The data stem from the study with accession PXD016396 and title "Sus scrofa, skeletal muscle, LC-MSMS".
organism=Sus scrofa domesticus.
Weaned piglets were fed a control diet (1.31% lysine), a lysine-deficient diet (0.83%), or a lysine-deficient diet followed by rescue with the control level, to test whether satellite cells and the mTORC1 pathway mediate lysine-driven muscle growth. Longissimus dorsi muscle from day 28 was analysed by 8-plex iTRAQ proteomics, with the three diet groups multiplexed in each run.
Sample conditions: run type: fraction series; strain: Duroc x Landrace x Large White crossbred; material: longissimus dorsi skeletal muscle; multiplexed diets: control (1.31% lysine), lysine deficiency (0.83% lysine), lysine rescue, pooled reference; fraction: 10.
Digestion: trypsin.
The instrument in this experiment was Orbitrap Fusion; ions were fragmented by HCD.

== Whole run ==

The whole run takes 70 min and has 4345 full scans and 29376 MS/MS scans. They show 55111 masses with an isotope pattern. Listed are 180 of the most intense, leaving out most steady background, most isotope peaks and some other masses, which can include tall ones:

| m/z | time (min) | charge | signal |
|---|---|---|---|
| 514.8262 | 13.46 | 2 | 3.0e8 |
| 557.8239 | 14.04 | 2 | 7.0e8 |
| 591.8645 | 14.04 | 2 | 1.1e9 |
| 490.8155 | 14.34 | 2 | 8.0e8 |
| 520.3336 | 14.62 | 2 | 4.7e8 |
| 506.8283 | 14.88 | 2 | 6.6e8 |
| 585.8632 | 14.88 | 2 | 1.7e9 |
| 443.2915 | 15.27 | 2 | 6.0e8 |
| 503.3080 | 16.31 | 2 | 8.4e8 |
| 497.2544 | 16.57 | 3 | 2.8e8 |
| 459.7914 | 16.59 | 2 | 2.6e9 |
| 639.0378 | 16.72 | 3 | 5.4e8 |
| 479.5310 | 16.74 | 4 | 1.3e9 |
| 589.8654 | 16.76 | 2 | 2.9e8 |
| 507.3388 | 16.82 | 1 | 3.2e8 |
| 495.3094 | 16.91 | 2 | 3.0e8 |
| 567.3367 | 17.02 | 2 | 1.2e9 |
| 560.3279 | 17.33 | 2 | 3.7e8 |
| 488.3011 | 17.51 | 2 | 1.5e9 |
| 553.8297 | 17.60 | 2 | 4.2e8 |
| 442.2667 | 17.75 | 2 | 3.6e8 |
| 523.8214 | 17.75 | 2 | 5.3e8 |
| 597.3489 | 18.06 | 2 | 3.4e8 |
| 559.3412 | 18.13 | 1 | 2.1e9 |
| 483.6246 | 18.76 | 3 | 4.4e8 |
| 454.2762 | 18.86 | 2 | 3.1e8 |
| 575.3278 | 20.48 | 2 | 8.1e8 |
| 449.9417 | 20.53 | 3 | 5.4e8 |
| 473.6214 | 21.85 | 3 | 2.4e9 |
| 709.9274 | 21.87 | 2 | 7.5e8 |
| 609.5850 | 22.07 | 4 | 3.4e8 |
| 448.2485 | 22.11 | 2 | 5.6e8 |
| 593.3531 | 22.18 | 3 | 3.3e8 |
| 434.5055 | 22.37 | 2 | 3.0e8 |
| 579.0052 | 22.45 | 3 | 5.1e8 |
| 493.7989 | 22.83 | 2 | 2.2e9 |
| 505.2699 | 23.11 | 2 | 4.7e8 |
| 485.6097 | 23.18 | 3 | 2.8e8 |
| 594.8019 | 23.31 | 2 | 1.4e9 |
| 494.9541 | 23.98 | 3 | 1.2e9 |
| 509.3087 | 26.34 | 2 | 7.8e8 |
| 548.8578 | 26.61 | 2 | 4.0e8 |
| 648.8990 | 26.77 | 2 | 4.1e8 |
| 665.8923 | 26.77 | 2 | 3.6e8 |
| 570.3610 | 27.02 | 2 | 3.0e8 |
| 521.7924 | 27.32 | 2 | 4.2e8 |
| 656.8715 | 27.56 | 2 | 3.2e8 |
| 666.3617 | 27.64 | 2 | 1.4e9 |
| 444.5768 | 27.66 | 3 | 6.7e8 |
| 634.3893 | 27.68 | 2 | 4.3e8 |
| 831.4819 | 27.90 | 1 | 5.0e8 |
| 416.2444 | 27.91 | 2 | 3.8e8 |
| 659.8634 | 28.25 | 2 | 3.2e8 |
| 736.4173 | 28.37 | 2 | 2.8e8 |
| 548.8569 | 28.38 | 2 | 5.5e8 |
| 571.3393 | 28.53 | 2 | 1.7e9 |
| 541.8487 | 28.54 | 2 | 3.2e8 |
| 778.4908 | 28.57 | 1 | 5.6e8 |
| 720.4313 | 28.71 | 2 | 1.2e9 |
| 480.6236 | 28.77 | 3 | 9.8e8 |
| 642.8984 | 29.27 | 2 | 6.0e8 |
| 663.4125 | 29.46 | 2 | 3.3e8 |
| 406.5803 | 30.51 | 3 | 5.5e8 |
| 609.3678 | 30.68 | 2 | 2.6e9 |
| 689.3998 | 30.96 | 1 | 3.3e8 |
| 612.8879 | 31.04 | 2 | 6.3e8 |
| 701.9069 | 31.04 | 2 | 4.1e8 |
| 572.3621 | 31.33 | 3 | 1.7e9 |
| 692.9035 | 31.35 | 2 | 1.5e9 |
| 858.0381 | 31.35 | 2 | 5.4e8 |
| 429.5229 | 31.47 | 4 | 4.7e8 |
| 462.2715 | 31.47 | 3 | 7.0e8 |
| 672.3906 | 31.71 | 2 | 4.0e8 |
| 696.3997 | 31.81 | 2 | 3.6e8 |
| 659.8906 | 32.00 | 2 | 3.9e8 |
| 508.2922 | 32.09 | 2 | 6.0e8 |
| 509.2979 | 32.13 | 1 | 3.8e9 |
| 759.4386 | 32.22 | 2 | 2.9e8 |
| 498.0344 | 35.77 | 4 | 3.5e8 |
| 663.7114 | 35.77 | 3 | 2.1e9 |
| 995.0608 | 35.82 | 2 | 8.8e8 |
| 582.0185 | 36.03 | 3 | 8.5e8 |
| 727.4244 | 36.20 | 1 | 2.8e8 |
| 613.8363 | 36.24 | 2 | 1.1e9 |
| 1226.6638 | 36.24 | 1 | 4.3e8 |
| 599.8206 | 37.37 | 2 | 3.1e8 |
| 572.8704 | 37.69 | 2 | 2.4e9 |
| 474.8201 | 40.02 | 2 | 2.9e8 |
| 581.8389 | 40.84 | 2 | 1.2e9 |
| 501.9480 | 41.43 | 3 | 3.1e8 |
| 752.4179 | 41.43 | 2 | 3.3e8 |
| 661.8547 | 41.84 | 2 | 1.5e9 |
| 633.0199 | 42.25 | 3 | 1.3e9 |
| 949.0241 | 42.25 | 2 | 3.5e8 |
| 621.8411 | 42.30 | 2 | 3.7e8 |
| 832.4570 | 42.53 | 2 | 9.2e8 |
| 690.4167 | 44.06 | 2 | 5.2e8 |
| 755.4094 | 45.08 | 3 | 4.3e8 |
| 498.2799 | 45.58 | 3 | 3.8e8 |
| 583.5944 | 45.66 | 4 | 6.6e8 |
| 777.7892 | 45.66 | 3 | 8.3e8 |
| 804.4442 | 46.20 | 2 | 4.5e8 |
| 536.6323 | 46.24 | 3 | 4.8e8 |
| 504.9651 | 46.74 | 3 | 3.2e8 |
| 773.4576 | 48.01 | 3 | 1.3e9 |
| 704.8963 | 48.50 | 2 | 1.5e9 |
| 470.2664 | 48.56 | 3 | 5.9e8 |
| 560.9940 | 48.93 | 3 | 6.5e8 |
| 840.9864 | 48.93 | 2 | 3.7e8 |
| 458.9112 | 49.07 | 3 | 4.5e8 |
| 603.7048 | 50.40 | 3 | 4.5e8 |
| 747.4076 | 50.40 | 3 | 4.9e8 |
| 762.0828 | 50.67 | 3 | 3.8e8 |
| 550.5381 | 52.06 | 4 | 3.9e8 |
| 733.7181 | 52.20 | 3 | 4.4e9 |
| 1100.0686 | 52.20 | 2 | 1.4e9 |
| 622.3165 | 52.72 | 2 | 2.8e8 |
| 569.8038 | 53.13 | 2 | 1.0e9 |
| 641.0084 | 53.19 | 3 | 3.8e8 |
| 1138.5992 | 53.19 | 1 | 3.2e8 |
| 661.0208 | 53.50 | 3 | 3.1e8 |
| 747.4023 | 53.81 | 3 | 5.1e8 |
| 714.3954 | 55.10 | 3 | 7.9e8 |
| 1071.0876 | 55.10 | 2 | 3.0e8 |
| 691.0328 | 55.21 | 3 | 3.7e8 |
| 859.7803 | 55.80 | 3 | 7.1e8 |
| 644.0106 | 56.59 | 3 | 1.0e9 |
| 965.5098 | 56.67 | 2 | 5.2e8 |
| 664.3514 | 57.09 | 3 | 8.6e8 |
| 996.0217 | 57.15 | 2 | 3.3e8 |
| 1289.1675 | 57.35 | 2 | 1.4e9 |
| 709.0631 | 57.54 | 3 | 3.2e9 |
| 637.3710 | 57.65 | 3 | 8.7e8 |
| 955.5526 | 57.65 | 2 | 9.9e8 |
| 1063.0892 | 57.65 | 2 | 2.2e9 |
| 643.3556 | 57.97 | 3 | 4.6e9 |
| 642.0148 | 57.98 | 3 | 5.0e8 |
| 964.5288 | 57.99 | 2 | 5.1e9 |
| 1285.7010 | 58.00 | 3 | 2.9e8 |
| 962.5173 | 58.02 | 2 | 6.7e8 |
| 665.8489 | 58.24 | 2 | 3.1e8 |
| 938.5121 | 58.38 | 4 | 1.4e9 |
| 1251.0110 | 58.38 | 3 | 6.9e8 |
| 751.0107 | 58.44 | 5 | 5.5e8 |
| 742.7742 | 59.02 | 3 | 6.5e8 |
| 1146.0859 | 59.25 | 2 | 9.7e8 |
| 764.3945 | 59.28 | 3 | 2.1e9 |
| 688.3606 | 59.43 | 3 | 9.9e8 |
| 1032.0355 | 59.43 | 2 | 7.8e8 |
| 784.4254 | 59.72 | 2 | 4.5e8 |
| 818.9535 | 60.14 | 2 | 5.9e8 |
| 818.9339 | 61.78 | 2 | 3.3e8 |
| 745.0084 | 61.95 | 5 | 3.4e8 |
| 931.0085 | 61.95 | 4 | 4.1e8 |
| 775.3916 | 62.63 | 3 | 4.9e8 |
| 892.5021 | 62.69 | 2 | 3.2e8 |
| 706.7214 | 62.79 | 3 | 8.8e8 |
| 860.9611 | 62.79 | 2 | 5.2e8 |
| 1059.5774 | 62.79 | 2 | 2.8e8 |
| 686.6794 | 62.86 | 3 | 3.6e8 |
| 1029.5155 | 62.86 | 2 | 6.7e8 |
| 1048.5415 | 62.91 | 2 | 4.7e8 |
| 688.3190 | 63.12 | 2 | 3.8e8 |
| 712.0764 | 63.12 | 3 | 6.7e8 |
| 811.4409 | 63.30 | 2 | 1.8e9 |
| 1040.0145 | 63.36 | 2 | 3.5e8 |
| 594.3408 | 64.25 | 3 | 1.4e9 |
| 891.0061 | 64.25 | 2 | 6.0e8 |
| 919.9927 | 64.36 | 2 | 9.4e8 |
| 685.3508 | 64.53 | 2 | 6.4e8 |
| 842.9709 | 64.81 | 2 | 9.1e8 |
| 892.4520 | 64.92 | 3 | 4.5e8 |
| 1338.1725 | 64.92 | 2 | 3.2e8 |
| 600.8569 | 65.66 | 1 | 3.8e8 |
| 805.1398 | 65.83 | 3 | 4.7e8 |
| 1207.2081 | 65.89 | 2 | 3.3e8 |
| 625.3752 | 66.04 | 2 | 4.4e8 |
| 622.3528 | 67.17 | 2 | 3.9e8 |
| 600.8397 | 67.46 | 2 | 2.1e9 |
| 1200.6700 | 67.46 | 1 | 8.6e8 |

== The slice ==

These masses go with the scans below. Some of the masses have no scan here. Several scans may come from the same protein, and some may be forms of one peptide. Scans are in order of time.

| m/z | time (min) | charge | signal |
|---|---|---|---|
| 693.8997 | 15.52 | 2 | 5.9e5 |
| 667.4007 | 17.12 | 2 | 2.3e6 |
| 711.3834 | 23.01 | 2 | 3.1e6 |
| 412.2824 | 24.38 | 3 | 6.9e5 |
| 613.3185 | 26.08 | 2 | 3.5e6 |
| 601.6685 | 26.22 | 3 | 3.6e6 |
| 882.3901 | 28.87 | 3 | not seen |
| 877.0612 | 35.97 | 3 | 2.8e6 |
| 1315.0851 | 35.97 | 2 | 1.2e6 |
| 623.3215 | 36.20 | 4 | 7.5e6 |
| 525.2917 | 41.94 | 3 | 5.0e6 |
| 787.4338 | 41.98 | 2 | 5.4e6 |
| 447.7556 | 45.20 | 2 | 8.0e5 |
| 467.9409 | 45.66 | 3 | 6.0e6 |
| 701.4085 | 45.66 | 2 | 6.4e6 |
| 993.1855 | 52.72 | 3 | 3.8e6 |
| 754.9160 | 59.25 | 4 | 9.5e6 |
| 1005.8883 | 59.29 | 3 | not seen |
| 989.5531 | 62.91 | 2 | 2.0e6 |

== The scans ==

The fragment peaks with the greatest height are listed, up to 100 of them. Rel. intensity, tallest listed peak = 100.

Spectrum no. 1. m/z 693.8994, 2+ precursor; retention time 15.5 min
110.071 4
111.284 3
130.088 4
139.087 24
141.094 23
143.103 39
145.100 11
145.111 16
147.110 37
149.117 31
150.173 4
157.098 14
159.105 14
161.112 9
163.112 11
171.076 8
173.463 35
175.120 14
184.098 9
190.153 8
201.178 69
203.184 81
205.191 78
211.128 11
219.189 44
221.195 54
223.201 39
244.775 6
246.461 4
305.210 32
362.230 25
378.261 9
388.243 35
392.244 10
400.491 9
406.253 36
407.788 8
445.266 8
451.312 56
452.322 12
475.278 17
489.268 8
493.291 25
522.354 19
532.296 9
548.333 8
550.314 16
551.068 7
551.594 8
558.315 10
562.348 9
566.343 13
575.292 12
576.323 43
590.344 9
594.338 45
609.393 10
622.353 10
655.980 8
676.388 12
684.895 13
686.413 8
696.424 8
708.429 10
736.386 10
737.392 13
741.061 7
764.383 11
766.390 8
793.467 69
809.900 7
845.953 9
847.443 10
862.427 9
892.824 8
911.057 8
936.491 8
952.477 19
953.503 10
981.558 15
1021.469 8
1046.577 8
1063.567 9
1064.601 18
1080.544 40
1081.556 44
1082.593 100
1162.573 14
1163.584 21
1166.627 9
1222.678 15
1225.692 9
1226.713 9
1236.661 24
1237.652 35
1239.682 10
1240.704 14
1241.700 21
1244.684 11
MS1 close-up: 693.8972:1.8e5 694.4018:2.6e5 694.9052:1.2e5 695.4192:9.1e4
Annotated peaks: y1 = 451.312 | y2 = 522.354 | y3 = 609.393 | y4 = 696.424 | y5 = 793.467 | y7 = 981.558 | b1 = 406.253 | b2 = 493.291 | b3 = 594.338 | b7 = 936.491 | b2-H2O = 475.278 | b3-H2O = 576.323 | b6-H2O = 847.443 | a1 = 378.261 | a3 = 566.343 | precursor-H2O++ = 684.895 | intact tag = 305.210
Peptide matches:
* [iTRAQ8plex]-TSTPSSAK[iTRAQ8plex], probability 0.99
Protein: Microtubule-associated protein (MAPT, A0A286ZJ75)

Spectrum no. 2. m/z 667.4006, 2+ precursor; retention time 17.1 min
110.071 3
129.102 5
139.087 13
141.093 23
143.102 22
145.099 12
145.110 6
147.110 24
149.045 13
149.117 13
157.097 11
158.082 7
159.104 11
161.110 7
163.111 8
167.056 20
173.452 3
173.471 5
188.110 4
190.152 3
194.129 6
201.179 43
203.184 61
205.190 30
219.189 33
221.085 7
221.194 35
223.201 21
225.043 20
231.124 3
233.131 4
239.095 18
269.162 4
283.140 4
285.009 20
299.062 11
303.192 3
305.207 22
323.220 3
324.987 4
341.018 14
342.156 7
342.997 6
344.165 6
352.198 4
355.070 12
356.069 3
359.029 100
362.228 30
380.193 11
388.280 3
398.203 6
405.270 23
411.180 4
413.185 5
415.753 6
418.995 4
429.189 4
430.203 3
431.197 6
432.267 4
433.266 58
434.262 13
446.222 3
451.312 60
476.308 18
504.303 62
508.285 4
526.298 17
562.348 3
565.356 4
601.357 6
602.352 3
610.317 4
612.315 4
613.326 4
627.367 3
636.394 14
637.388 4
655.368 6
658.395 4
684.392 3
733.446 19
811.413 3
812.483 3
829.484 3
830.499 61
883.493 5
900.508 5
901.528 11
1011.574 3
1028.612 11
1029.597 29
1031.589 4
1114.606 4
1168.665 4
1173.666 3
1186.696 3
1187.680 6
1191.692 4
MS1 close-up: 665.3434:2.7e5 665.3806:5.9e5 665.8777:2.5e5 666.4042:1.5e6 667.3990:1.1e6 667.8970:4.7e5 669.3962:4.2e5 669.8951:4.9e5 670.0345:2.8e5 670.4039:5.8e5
Annotated peaks: y1 = 451.312 | y3 = 636.394 | y4 = 733.446 | y5 = 830.499 | y5++ = 415.753 | y6 = 901.528 | b1 = 362.228 | b2 = 433.266 | b3 = 504.303 | b4 = 601.357 | b7 = 883.493 | y2-NH3 = 562.348 | a2 = 405.270 | a3 = 476.308 | precursor-H2O++ = 658.395 | internal PGQ = 283.140 | internal PPGQ = 380.193
Peptide matches:
* [iTRAQ8plex]-GAAPPGQK[iTRAQ8plex], probability 0.99
Protein: Microtubule-associated protein (MAPT, A0A286ZJ75)

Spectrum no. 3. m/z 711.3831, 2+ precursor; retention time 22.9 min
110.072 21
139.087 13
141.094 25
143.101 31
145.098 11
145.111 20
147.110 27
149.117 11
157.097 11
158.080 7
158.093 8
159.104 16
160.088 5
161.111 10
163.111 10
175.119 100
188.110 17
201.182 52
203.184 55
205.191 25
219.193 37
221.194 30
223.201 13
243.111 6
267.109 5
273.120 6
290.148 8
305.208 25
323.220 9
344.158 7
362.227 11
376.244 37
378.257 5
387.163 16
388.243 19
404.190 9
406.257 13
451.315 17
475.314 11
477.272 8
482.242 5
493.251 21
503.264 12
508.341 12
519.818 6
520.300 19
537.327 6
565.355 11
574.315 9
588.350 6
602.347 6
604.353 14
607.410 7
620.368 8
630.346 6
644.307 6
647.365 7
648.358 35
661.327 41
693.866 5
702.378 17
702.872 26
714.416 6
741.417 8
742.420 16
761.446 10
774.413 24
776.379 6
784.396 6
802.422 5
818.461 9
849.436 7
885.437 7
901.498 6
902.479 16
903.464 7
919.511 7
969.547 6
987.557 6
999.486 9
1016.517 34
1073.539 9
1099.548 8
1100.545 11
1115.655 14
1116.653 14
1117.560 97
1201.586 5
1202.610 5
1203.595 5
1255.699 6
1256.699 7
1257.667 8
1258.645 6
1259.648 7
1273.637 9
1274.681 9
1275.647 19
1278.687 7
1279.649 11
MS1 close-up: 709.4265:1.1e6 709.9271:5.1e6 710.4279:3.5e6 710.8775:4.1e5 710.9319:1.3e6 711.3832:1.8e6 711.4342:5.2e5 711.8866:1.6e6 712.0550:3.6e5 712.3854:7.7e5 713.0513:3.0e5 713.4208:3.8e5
Annotated peaks: y1 = 175.119 | y2 = 290.148 | y3 = 404.190 | y4 = 503.264 | y6 = 661.327 | y7 = 774.413 | y8 = 902.479 | y9 = 1016.517 | b1 = 406.257 | b2 = 520.300 | b3 = 648.358 | b4 = 761.446 | b5 = 818.461 | b6 = 919.511 | y1-NH3 = 158.093 | y2-NH3 = 273.120 | y3-NH3 = 387.163 | y6-NH3 = 644.307 | y8-NH3 = 885.437 | y9-NH3 = 999.486 | b3-H2O = 630.346 | b6-H2O = 901.498 | a3 = 620.368 | precursor-H2O++ = 702.378 | precursor-NH3++ = 702.872
Peptide matches:
* [iTRAQ8plex]-TNQIGTVNDR, probability 0.99
Protein: IST1 homolog (IST1, A0A4X1SM24)

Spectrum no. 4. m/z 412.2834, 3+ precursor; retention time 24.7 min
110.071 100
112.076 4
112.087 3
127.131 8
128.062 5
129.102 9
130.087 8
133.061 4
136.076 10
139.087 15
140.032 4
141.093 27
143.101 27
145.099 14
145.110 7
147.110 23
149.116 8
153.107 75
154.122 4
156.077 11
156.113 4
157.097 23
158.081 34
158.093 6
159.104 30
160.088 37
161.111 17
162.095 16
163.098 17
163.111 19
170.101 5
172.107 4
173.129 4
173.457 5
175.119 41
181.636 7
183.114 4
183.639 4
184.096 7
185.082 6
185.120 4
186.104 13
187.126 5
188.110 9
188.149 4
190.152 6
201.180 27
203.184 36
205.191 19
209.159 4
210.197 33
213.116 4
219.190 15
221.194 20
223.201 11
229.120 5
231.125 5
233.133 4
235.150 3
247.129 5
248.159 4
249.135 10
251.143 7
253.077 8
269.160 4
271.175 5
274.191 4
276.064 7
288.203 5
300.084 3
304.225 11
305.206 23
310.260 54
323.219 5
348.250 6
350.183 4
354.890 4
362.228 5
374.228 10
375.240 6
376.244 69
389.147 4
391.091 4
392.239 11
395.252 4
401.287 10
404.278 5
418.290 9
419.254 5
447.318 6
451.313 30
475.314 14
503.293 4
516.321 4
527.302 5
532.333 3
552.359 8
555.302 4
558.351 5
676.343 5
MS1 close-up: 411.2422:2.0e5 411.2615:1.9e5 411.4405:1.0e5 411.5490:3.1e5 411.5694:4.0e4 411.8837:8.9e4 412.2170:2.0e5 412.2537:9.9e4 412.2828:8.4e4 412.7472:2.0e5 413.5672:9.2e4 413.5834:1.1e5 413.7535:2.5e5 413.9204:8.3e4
Annotated peaks: -
Peptide matches: unknown

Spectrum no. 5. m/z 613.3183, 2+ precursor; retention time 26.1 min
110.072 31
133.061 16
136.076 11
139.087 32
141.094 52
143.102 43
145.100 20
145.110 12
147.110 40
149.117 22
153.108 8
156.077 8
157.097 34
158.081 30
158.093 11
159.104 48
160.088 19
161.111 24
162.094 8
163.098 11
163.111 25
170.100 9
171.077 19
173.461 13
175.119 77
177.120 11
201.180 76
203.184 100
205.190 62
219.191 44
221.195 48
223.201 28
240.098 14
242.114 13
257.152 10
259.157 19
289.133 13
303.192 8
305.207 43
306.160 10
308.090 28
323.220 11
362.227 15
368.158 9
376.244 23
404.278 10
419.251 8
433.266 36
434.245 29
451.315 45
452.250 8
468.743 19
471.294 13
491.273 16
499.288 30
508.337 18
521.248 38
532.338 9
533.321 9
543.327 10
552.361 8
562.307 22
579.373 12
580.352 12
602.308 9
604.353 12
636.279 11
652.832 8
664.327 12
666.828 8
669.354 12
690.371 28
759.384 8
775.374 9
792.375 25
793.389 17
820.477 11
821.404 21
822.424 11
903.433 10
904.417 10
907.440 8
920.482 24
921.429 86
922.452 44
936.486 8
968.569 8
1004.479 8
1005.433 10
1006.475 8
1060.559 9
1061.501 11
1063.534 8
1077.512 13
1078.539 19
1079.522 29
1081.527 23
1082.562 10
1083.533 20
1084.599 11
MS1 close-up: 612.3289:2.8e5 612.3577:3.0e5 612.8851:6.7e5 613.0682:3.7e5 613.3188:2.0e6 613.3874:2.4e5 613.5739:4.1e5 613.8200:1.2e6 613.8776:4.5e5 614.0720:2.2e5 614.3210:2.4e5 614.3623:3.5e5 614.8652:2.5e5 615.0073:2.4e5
Annotated peaks: y1 = 175.119 | y2 = 306.160 | y5 = 664.327 | y6 = 792.375 | b2 = 562.307 | b3 = 690.371 | b4 = 821.404 | b5 = 920.482 | y1-NH3 = 158.093 | y2-NH3 = 289.133 | y6-NH3 = 775.374
Peptide matches:
* [iTRAQ8plex]-EQQMVMR, probability 0.90
Protein: SEC61 translocon subunit alpha 2 (SEC61A2, A0A287AUZ6)

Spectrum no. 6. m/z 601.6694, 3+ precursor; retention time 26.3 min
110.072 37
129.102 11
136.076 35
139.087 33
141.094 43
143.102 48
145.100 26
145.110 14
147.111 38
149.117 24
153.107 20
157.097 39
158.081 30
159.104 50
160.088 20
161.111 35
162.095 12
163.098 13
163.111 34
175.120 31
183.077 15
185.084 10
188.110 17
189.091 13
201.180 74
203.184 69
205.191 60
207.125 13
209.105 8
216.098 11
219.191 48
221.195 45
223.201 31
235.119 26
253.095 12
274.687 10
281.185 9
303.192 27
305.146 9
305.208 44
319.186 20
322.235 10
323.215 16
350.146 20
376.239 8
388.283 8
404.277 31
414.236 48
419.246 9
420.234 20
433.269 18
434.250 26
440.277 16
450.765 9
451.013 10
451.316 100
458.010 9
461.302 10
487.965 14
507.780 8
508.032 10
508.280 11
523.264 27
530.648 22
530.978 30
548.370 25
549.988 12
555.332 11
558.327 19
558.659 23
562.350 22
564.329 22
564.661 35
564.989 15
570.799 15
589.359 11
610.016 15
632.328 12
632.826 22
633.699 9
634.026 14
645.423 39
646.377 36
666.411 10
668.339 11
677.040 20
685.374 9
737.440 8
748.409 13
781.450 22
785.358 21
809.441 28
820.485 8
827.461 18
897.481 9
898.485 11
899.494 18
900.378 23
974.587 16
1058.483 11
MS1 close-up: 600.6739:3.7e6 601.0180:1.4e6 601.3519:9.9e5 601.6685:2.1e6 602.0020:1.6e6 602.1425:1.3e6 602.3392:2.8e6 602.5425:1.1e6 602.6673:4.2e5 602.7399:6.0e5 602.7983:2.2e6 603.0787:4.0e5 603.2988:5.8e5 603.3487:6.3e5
Annotated peaks: y1 = 451.316 | y2 = 548.370 | y2++ = 274.687 | y3 = 645.423 | y3++ = 323.215 | b1 = 404.277 | b2 = 461.302 | b3 = 589.359 | b4 = 646.377 | b5 = 809.441 | b8-H2O++ = 570.799 | b10-NH3++ = 668.339 | a5 = 781.450 | imm. H = 110.072 | imm. Y = 136.076
Peptide matches:
* [iTRAQ8plex]-VGQGYPHDPPK[iTRAQ8plex], probability 0.99
Protein: NEDD8-conjugating enzyme UBC12 (UBE2M, A0A287BNE4)

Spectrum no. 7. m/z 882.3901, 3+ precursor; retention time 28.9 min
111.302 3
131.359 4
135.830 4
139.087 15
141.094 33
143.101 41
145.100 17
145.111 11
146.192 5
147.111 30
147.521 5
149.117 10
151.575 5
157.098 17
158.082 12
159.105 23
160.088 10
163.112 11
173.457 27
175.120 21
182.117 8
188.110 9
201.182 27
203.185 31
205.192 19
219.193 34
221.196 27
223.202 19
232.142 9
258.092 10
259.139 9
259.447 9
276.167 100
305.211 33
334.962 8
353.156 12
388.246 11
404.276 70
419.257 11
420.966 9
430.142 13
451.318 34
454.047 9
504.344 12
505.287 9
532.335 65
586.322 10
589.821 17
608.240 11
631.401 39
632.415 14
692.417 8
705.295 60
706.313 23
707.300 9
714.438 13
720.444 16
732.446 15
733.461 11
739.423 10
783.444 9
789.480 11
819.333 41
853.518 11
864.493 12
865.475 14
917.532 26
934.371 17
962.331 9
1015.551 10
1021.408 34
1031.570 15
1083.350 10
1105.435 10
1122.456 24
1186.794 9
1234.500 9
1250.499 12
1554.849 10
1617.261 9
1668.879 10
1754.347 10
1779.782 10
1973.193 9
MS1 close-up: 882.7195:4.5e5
Annotated peaks: y1 = 175.120 | y2 = 276.167 | y5 = 608.240 | y6 = 705.295 | y6++ = 353.156 | y7 = 819.333 | y8 = 934.371 | y9 = 1021.408 | y10 = 1122.456 | y11 = 1250.499 | b1 = 404.276 | b2 = 532.335 | b3 = 631.401 | b4 = 732.446 | b5 = 789.480 | b6 = 917.532 | b7 = 1031.570 | y2-NH3 = 259.139 | y10-NH3 = 1105.435 | b4-H2O = 714.438 | a2 = 504.344 | internal PC[Carbamidomethyl] = 258.092 | intact tag = 305.211
Peptide matches:
* [iTRAQ8plex]-VQVTGQNM[Oxidation]GC[Carbamidomethyl]QTSDNPC[Carbamidomethyl]GDTR, probability 0.99
Protein: Beta-sarcoglycan (A0A4X1UEQ5)

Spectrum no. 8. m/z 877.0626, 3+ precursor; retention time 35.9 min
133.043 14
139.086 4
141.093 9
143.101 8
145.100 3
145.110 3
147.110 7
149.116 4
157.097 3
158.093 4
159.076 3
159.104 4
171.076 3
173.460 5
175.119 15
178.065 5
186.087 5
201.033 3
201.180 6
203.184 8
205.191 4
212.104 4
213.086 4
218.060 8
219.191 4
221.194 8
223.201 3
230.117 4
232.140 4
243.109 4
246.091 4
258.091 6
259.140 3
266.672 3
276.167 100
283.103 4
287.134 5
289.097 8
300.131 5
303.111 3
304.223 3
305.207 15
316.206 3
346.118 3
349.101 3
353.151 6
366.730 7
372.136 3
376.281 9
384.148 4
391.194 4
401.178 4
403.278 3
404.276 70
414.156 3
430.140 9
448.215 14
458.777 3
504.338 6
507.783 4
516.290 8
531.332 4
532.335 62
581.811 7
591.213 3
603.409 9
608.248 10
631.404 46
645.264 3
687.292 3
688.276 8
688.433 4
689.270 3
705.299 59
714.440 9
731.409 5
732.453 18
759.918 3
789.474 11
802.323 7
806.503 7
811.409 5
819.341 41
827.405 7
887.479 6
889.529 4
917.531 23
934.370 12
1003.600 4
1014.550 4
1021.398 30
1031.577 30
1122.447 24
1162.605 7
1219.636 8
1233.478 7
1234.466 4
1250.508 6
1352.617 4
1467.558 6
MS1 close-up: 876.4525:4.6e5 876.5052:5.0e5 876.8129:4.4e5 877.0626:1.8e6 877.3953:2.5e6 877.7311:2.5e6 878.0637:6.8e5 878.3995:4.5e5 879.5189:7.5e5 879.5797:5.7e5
Against scan 7, this peptide measures about 15.98 Da lighter. Shared peaks include scan 7's y5, y6, y6++, y7, y8, y9, y10 and y11.
Annotated peaks: y1 = 175.119 | y2 = 276.167 | y3 = 391.194 | y4 = 448.215 | y5 = 608.248 | y6 = 705.299 | y6++ = 353.151 | y7 = 819.341 | y8 = 934.370 | y9 = 1021.398 | y10 = 1122.447 | y11 = 1250.508 | y13 = 1467.558 | b1 = 404.276 | b2 = 532.335 | b3 = 631.404 | b4 = 732.453 | b5 = 789.474 | b6 = 917.531 | b7 = 1031.577 | b8 = 1162.605 | b9 = 1219.636 | y1-NH3 = 158.093 | y2-NH3 = 259.140 | y5-NH3 = 591.213 | y6-H2O = 687.292 | y6-NH3 = 688.276 | y7-NH3 = 802.323 | y11-NH3 = 1233.478 | b4-H2O = 714.440 | b7-NH3 = 1014.550 | a1 = 376.281 | a2 = 504.338 | a3 = 603.409 | internal TG = 159.076 | internal GQ = 186.087 | internal NP = 212.104 | internal GC[Carbamidomethyl] = 218.060 | internal QN = 243.109 | internal NM = 246.091 | internal PC[Carbamidomethyl] = 258.091 | internal TGQ = 287.134 | internal C[Carbamidomethyl]Q = 289.097 | internal GQN = 300.131 | internal NMG = 303.111 | internal GC[Carbamidomethyl]Q = 346.118 | internal MGC[Carbamidomethyl] = 349.101 | internal NPC[Carbamidomethyl] = 372.136 | internal TGQN = 401.178 | internal PC[Carbamidomethyl]GD = 430.140 | imm. C(cam) = 133.043
Peptide matches:
* [iTRAQ8plex]-VQVTGQNMGC[Carbamidomethyl]QTSDNPC[Carbamidomethyl]GDTR, probability 0.99
Protein: Beta-sarcoglycan (A0A4X1UEQ5)

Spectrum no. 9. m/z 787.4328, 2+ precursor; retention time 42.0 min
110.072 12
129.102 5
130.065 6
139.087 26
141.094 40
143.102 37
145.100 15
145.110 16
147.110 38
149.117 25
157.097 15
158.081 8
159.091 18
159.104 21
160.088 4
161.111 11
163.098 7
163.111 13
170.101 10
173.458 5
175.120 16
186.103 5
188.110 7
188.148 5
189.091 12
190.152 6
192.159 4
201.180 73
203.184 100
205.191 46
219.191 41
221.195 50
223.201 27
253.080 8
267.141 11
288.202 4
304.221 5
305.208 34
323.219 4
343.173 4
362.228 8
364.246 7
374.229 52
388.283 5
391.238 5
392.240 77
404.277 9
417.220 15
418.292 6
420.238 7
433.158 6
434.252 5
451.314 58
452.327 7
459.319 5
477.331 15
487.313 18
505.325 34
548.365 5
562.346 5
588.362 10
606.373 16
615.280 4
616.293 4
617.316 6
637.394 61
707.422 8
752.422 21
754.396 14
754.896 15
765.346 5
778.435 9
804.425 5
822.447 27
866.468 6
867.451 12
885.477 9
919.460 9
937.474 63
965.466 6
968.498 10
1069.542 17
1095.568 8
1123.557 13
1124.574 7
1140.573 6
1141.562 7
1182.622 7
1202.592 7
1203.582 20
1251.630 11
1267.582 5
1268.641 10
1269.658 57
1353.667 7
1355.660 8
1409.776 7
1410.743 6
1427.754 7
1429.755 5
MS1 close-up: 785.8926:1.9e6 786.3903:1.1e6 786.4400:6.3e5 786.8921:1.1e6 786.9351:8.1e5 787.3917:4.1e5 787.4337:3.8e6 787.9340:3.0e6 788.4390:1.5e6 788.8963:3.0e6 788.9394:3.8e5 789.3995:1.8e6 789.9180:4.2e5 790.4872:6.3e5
Annotated peaks: y1 = 451.314 | y2 = 637.394 | y3 = 752.422 | y4 = 867.451 | y5 = 968.498 | y6 = 1069.542 | y7 = 1182.622 | b1 = 392.240 | b2 = 505.325 | b3 = 606.373 | b4 = 707.422 | b5 = 822.447 | b6 = 937.474 | b7 = 1123.557 | b2-H2O = 487.313 | b3-H2O = 588.362 | b5-H2O = 804.425 | b6-H2O = 919.460 | a1 = 364.246 | a2 = 477.331 | precursor-H2O++ = 778.435 | internal TTDD = 433.158 | imm. W = 159.091
Peptide matches:
* [iTRAQ8plex]-SITTDDWK[iTRAQ8plex], probability 0.99
Protein: Leukotriene A(4) hydrolase (AmpT, E0D7H7)

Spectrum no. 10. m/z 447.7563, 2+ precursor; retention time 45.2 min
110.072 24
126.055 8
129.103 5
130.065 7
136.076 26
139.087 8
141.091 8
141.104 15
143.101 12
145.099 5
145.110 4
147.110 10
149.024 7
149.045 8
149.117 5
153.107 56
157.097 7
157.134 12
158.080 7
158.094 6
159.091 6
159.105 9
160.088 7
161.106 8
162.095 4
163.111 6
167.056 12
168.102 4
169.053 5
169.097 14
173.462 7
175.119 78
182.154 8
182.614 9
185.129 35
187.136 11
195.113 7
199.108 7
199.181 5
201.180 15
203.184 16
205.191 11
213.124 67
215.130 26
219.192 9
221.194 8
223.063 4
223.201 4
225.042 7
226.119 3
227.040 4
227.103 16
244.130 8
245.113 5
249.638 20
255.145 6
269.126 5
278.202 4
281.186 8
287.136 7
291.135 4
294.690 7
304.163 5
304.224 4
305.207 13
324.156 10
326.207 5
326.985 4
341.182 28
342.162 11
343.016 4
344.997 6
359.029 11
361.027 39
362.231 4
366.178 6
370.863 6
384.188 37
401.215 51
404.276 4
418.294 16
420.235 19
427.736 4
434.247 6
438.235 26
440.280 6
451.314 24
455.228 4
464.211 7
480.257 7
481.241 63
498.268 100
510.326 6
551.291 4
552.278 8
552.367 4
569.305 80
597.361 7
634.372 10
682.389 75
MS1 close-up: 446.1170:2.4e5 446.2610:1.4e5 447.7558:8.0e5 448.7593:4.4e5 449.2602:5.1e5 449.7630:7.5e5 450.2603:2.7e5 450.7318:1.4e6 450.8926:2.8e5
Annotated peaks: -
Peptide matches: no confident match

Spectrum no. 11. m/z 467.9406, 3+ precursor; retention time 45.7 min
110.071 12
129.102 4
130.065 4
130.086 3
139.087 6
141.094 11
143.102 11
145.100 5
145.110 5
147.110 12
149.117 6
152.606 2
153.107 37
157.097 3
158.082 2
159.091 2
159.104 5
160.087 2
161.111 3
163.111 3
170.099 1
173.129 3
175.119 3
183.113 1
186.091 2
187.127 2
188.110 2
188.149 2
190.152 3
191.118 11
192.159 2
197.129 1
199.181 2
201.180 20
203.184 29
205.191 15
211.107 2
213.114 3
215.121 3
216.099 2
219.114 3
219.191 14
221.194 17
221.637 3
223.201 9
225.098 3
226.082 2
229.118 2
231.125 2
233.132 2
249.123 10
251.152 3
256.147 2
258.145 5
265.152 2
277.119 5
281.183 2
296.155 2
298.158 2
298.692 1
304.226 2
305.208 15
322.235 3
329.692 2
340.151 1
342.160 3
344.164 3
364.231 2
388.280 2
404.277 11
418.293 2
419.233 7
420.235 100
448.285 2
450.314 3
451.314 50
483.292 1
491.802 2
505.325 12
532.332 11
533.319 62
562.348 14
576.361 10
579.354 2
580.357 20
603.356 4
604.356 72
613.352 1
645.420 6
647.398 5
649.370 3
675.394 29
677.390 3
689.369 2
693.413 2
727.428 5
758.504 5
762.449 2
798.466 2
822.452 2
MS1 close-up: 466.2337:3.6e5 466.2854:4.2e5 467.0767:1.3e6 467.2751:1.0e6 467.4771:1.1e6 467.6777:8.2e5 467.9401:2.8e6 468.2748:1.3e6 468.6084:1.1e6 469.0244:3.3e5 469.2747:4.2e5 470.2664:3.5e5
Annotated peaks: y1 = 451.314 | y2 = 580.357 | y3 = 727.428 | y4 = 798.466 | y6++ = 491.802 | b1 = 420.235 | b2 = 533.319 | b3 = 604.356 | b4 = 675.394 | b5 = 822.452 | y2-H2O = 562.348 | y6-NH3++ = 483.292 | a2 = 505.325 | a3 = 576.361 | a4 = 647.398 | internal AF-CO = 191.118 | internal AF = 219.114 | internal FE-CO = 249.123 | internal FE = 277.119 | intact tag = 305.208
Peptide matches:
* [iTRAQ8plex]-DLAAFEK[iTRAQ8plex], probability 0.99
Protein: Leukotriene A(4) hydrolase (AmpT, E0D7H7)

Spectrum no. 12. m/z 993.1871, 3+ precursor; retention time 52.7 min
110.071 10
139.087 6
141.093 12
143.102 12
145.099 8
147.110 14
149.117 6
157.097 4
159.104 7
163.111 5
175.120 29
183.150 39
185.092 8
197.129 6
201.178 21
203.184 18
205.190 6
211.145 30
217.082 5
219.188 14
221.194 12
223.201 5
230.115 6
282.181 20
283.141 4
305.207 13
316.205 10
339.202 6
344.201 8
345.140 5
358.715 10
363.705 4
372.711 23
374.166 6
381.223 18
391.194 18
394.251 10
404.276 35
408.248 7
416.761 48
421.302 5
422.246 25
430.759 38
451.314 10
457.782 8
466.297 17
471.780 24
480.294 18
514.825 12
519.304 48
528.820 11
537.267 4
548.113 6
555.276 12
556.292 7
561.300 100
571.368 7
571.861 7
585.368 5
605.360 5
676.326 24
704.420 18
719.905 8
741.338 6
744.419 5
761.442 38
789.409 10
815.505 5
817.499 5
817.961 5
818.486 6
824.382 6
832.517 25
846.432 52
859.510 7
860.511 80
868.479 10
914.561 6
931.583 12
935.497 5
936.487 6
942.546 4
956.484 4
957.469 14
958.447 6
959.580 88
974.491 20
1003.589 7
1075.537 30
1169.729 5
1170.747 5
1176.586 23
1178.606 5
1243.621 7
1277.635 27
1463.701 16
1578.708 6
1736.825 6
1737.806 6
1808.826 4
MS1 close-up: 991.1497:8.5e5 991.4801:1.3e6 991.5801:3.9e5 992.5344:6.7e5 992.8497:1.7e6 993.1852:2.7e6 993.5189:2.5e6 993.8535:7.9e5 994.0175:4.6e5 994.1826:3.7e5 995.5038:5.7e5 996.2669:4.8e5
Annotated peaks: y1 = 175.120 | b5 = 860.511 | b8 = 1169.729 | a5 = 832.517
Peptide matches:
* [iTRAQ8plex]-LLQSNPVLEAFGNARTLRN[Deamidated]DNSSR, probability 0.15
* [iTRAQ8plex]-LLQSNPVLEAFGNARTLRNDNSSR picked at isotope +1, probability 0.15
* [iTRAQ8plex]-LLQSNPVLEAFGN[Deamidated]ARTLRNDNSSR, probability 0.15
* [iTRAQ8plex]-LLQSNPVLEAFGNARTLRNDN[Deamidated]SSR, probability 0.10
* none of these, probability 0.45
Protein: Unconventional myosin-Ic (A0A480XYS9), if the peptide is right

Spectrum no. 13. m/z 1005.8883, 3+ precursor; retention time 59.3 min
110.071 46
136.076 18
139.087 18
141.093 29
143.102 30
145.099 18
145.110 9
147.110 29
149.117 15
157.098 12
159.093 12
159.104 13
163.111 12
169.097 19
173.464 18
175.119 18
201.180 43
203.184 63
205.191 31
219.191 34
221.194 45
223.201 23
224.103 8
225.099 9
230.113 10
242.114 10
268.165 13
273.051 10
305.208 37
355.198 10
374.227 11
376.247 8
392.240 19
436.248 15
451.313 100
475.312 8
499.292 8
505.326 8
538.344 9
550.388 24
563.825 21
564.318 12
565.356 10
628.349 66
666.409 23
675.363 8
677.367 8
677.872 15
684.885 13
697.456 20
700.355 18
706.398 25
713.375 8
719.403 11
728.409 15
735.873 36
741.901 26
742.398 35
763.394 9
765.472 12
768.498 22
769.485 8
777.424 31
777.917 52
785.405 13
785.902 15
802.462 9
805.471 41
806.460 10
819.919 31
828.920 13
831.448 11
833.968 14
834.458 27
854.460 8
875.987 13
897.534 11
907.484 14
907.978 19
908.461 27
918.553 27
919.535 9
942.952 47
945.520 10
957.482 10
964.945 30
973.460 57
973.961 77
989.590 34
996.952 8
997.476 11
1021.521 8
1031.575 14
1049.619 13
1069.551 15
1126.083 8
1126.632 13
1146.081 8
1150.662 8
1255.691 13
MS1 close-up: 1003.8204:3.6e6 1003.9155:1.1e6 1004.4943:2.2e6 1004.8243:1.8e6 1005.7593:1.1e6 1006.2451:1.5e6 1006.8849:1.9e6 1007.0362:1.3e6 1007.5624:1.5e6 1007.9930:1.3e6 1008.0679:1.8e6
Annotated peaks: y1 = 451.313 | y2 = 565.356 | y3 = 666.409 | y4 = 765.472 | y7 = 1049.619 | y8 = 1150.662 | b1 = 392.240 | b2 = 505.326 | b4 = 706.398 | b5 = 805.471 | b6 = 918.553 | b7 = 989.590 | b8 = 1126.632 | b8++ = 563.825 | b9 = 1255.691 | b9++ = 628.349 | b10++ = 684.885 | b11++ = 728.409 | b17++ = 1069.551 | b18++ = 1126.083 | b11-H2O++ = 719.403 | b13-H2O++ = 831.448 | imm. H = 110.071 | imm. W = 159.093
Peptide matches:
* [iTRAQ8plex]-SLSNVIAHEISHSWTGNLVTNK[iTRAQ8plex], probability 0.99
Protein: Leukotriene A(4) hydrolase (AmpT, E0D7H7)

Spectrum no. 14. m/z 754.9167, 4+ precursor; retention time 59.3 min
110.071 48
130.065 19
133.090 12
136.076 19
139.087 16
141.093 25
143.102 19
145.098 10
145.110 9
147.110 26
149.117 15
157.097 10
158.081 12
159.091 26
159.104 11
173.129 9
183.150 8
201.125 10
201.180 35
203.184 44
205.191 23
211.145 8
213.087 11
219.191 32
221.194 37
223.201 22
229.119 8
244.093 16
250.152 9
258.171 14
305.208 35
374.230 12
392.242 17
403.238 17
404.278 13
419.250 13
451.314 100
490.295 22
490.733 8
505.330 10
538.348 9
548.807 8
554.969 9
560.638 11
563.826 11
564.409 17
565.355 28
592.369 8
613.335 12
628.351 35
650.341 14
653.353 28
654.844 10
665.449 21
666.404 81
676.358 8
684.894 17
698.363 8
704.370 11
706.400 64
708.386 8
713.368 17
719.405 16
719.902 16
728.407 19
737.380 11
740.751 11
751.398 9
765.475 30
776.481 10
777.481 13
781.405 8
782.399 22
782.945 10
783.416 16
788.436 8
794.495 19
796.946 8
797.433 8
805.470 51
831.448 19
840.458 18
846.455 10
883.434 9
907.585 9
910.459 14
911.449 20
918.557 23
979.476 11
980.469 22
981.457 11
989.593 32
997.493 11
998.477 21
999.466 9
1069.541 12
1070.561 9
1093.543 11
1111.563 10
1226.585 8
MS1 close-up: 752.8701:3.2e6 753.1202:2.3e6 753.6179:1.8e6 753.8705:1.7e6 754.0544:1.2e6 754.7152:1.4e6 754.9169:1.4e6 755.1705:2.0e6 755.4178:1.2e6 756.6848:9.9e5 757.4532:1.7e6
Annotated peaks: y1 = 451.314 | y2 = 565.355 | y3 = 666.404 | y4 = 765.475 | y15+++ = 676.358 | b1 = 392.242 | b2 = 505.330 | b3 = 592.369 | b4 = 706.400 | b5 = 805.470 | b6 = 918.557 | b7 = 989.593 | b8++ = 563.826 | b9++ = 628.351 | b10++ = 684.894 | b11++ = 728.407 | b12++ = 796.946 | b13++ = 840.458 | b13+++ = 560.638 | b17++ = 1069.541 | b17+++ = 713.368 | y4-H2O++ = 374.230 | b5-NH3 = 788.436 | b11-H2O++ = 719.405 | b11-NH3++ = 719.902 | b13-H2O++ = 831.448 | a5 = 777.481 | internal LS-CO = 173.129 | internal LS = 201.125 | imm. H = 110.071 | imm. W = 159.091
Peptide matches:
* [iTRAQ8plex]-SLSNVIAHEISHSWTGNLVTNK[iTRAQ8plex] picked at isotope +1, probability 0.98
Protein: Leukotriene A(4) hydrolase (AmpT, E0D7H7)

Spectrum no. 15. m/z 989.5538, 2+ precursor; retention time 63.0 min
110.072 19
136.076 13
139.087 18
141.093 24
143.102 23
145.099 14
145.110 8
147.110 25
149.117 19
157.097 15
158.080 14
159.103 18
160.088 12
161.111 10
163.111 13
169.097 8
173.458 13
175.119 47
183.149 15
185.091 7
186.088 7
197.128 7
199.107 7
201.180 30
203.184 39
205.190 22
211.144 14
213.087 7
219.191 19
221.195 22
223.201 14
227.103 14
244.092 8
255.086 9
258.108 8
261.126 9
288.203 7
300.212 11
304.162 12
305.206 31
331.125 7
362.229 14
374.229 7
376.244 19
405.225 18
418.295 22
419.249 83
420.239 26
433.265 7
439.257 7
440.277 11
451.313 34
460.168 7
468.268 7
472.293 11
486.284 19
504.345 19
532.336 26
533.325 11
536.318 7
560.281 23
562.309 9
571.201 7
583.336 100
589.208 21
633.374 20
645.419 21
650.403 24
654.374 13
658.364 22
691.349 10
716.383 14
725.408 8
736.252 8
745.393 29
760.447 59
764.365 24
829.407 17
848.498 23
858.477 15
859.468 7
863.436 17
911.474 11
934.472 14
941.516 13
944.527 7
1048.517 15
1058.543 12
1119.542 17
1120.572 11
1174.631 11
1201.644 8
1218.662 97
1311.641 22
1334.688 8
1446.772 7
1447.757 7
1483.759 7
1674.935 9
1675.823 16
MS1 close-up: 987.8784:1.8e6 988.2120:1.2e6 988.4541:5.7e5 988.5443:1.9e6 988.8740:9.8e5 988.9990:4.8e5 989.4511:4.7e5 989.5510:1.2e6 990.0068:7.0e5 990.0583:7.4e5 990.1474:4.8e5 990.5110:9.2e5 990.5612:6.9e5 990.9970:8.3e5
Annotated peaks: y1 = 175.119 | y2 = 288.203 | y6 = 650.403 | y8 = 848.498 | y11 = 1218.662 | y13 = 1446.772 | b1 = 419.249 | b2 = 532.336 | b3 = 645.419 | b4 = 760.447 | b6 = 944.527 | y5-NH3 = 536.318 | y6-NH3 = 633.374 | y11-NH3 = 1201.644 | a2 = 504.345 | internal ILDP = 439.257
Peptide matches:
* [iTRAQ8plex]-NILDPSWPTPPPALR, probability 0.99
Protein: Unconventional myosin-Ic (A0A480XYS9)

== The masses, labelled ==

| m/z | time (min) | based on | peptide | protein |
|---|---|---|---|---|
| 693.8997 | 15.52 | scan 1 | [iTRAQ8plex]-TSTPSSAK[iTRAQ8plex] | MAPT |
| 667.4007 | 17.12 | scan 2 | [iTRAQ8plex]-GAAPPGQK[iTRAQ8plex] | MAPT |
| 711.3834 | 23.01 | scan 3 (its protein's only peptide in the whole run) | [iTRAQ8plex]-TNQIGTVNDR | IST1 (rests on one peptide) |
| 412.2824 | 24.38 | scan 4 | not assigned | - |
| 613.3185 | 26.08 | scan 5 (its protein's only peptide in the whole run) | [iTRAQ8plex]-EQQMVMR | SEC61A2 (rests on one peptide) |
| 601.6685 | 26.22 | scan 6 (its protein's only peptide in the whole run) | [iTRAQ8plex]-VGQGYPHDPPK[iTRAQ8plex] | UBE2M (rests on one peptide) |
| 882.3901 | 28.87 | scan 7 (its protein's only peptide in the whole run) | [iTRAQ8plex]-VQVTGQNM[Oxidation]GC[Carbamidomethyl]QTSDNPC[Carbamidomethyl]GDTR | Beta-sarcoglycan (A0A4X1UEQ5) (rests on one peptide) |
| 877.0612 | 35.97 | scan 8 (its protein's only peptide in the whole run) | [iTRAQ8plex]-VQVTGQNMGC[Carbamidomethyl]QTSDNPC[Carbamidomethyl]GDTR | Beta-sarcoglycan (A0A4X1UEQ5) (rests on one peptide) |
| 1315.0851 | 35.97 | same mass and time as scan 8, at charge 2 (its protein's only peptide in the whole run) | [iTRAQ8plex]-VQVTGQNMGC[Carbamidomethyl]QTSDNPC[Carbamidomethyl]GDTR | Beta-sarcoglycan (A0A4X1UEQ5) (rests on one peptide) |
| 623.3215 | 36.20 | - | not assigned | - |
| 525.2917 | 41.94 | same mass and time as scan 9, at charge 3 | [iTRAQ8plex]-SITTDDWK[iTRAQ8plex] | AmpT |
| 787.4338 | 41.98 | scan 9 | [iTRAQ8plex]-SITTDDWK[iTRAQ8plex] | AmpT |
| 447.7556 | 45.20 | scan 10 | not assigned | - |
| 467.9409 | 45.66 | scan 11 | [iTRAQ8plex]-DLAAFEK[iTRAQ8plex] | AmpT |
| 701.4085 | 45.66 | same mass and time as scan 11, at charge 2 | [iTRAQ8plex]-DLAAFEK[iTRAQ8plex] | AmpT |
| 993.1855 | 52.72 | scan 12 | [iTRAQ8plex]-LLQSNPVLEAFGNARTLRN[Deamidated]DNSSR (only a guess) | Unconventional myosin-Ic (A0A480XYS9), if the peptide is right |
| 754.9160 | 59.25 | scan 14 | [iTRAQ8plex]-SLSNVIAHEISHSWTGNLVTNK[iTRAQ8plex] picked at isotope +1 | AmpT |
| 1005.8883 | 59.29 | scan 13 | [iTRAQ8plex]-SLSNVIAHEISHSWTGNLVTNK[iTRAQ8plex] | AmpT |
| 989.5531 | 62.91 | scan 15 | [iTRAQ8plex]-NILDPSWPTPPPALR | Unconventional myosin-Ic (A0A480XYS9) |

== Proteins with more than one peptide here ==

- Scans 1 and 2: 2 peptides of Microtubule-associated protein (MAPT, A0A286ZJ75). These scans cover residues 504-511 and 584-591 of its 887 residues.
- Scans 9, 11, 13 and 14: 3 peptides of Leukotriene A(4) hydrolase (AmpT, E0D7H7). These scans cover residues 289-310, 419-426 and 574-580 of its 611 residues.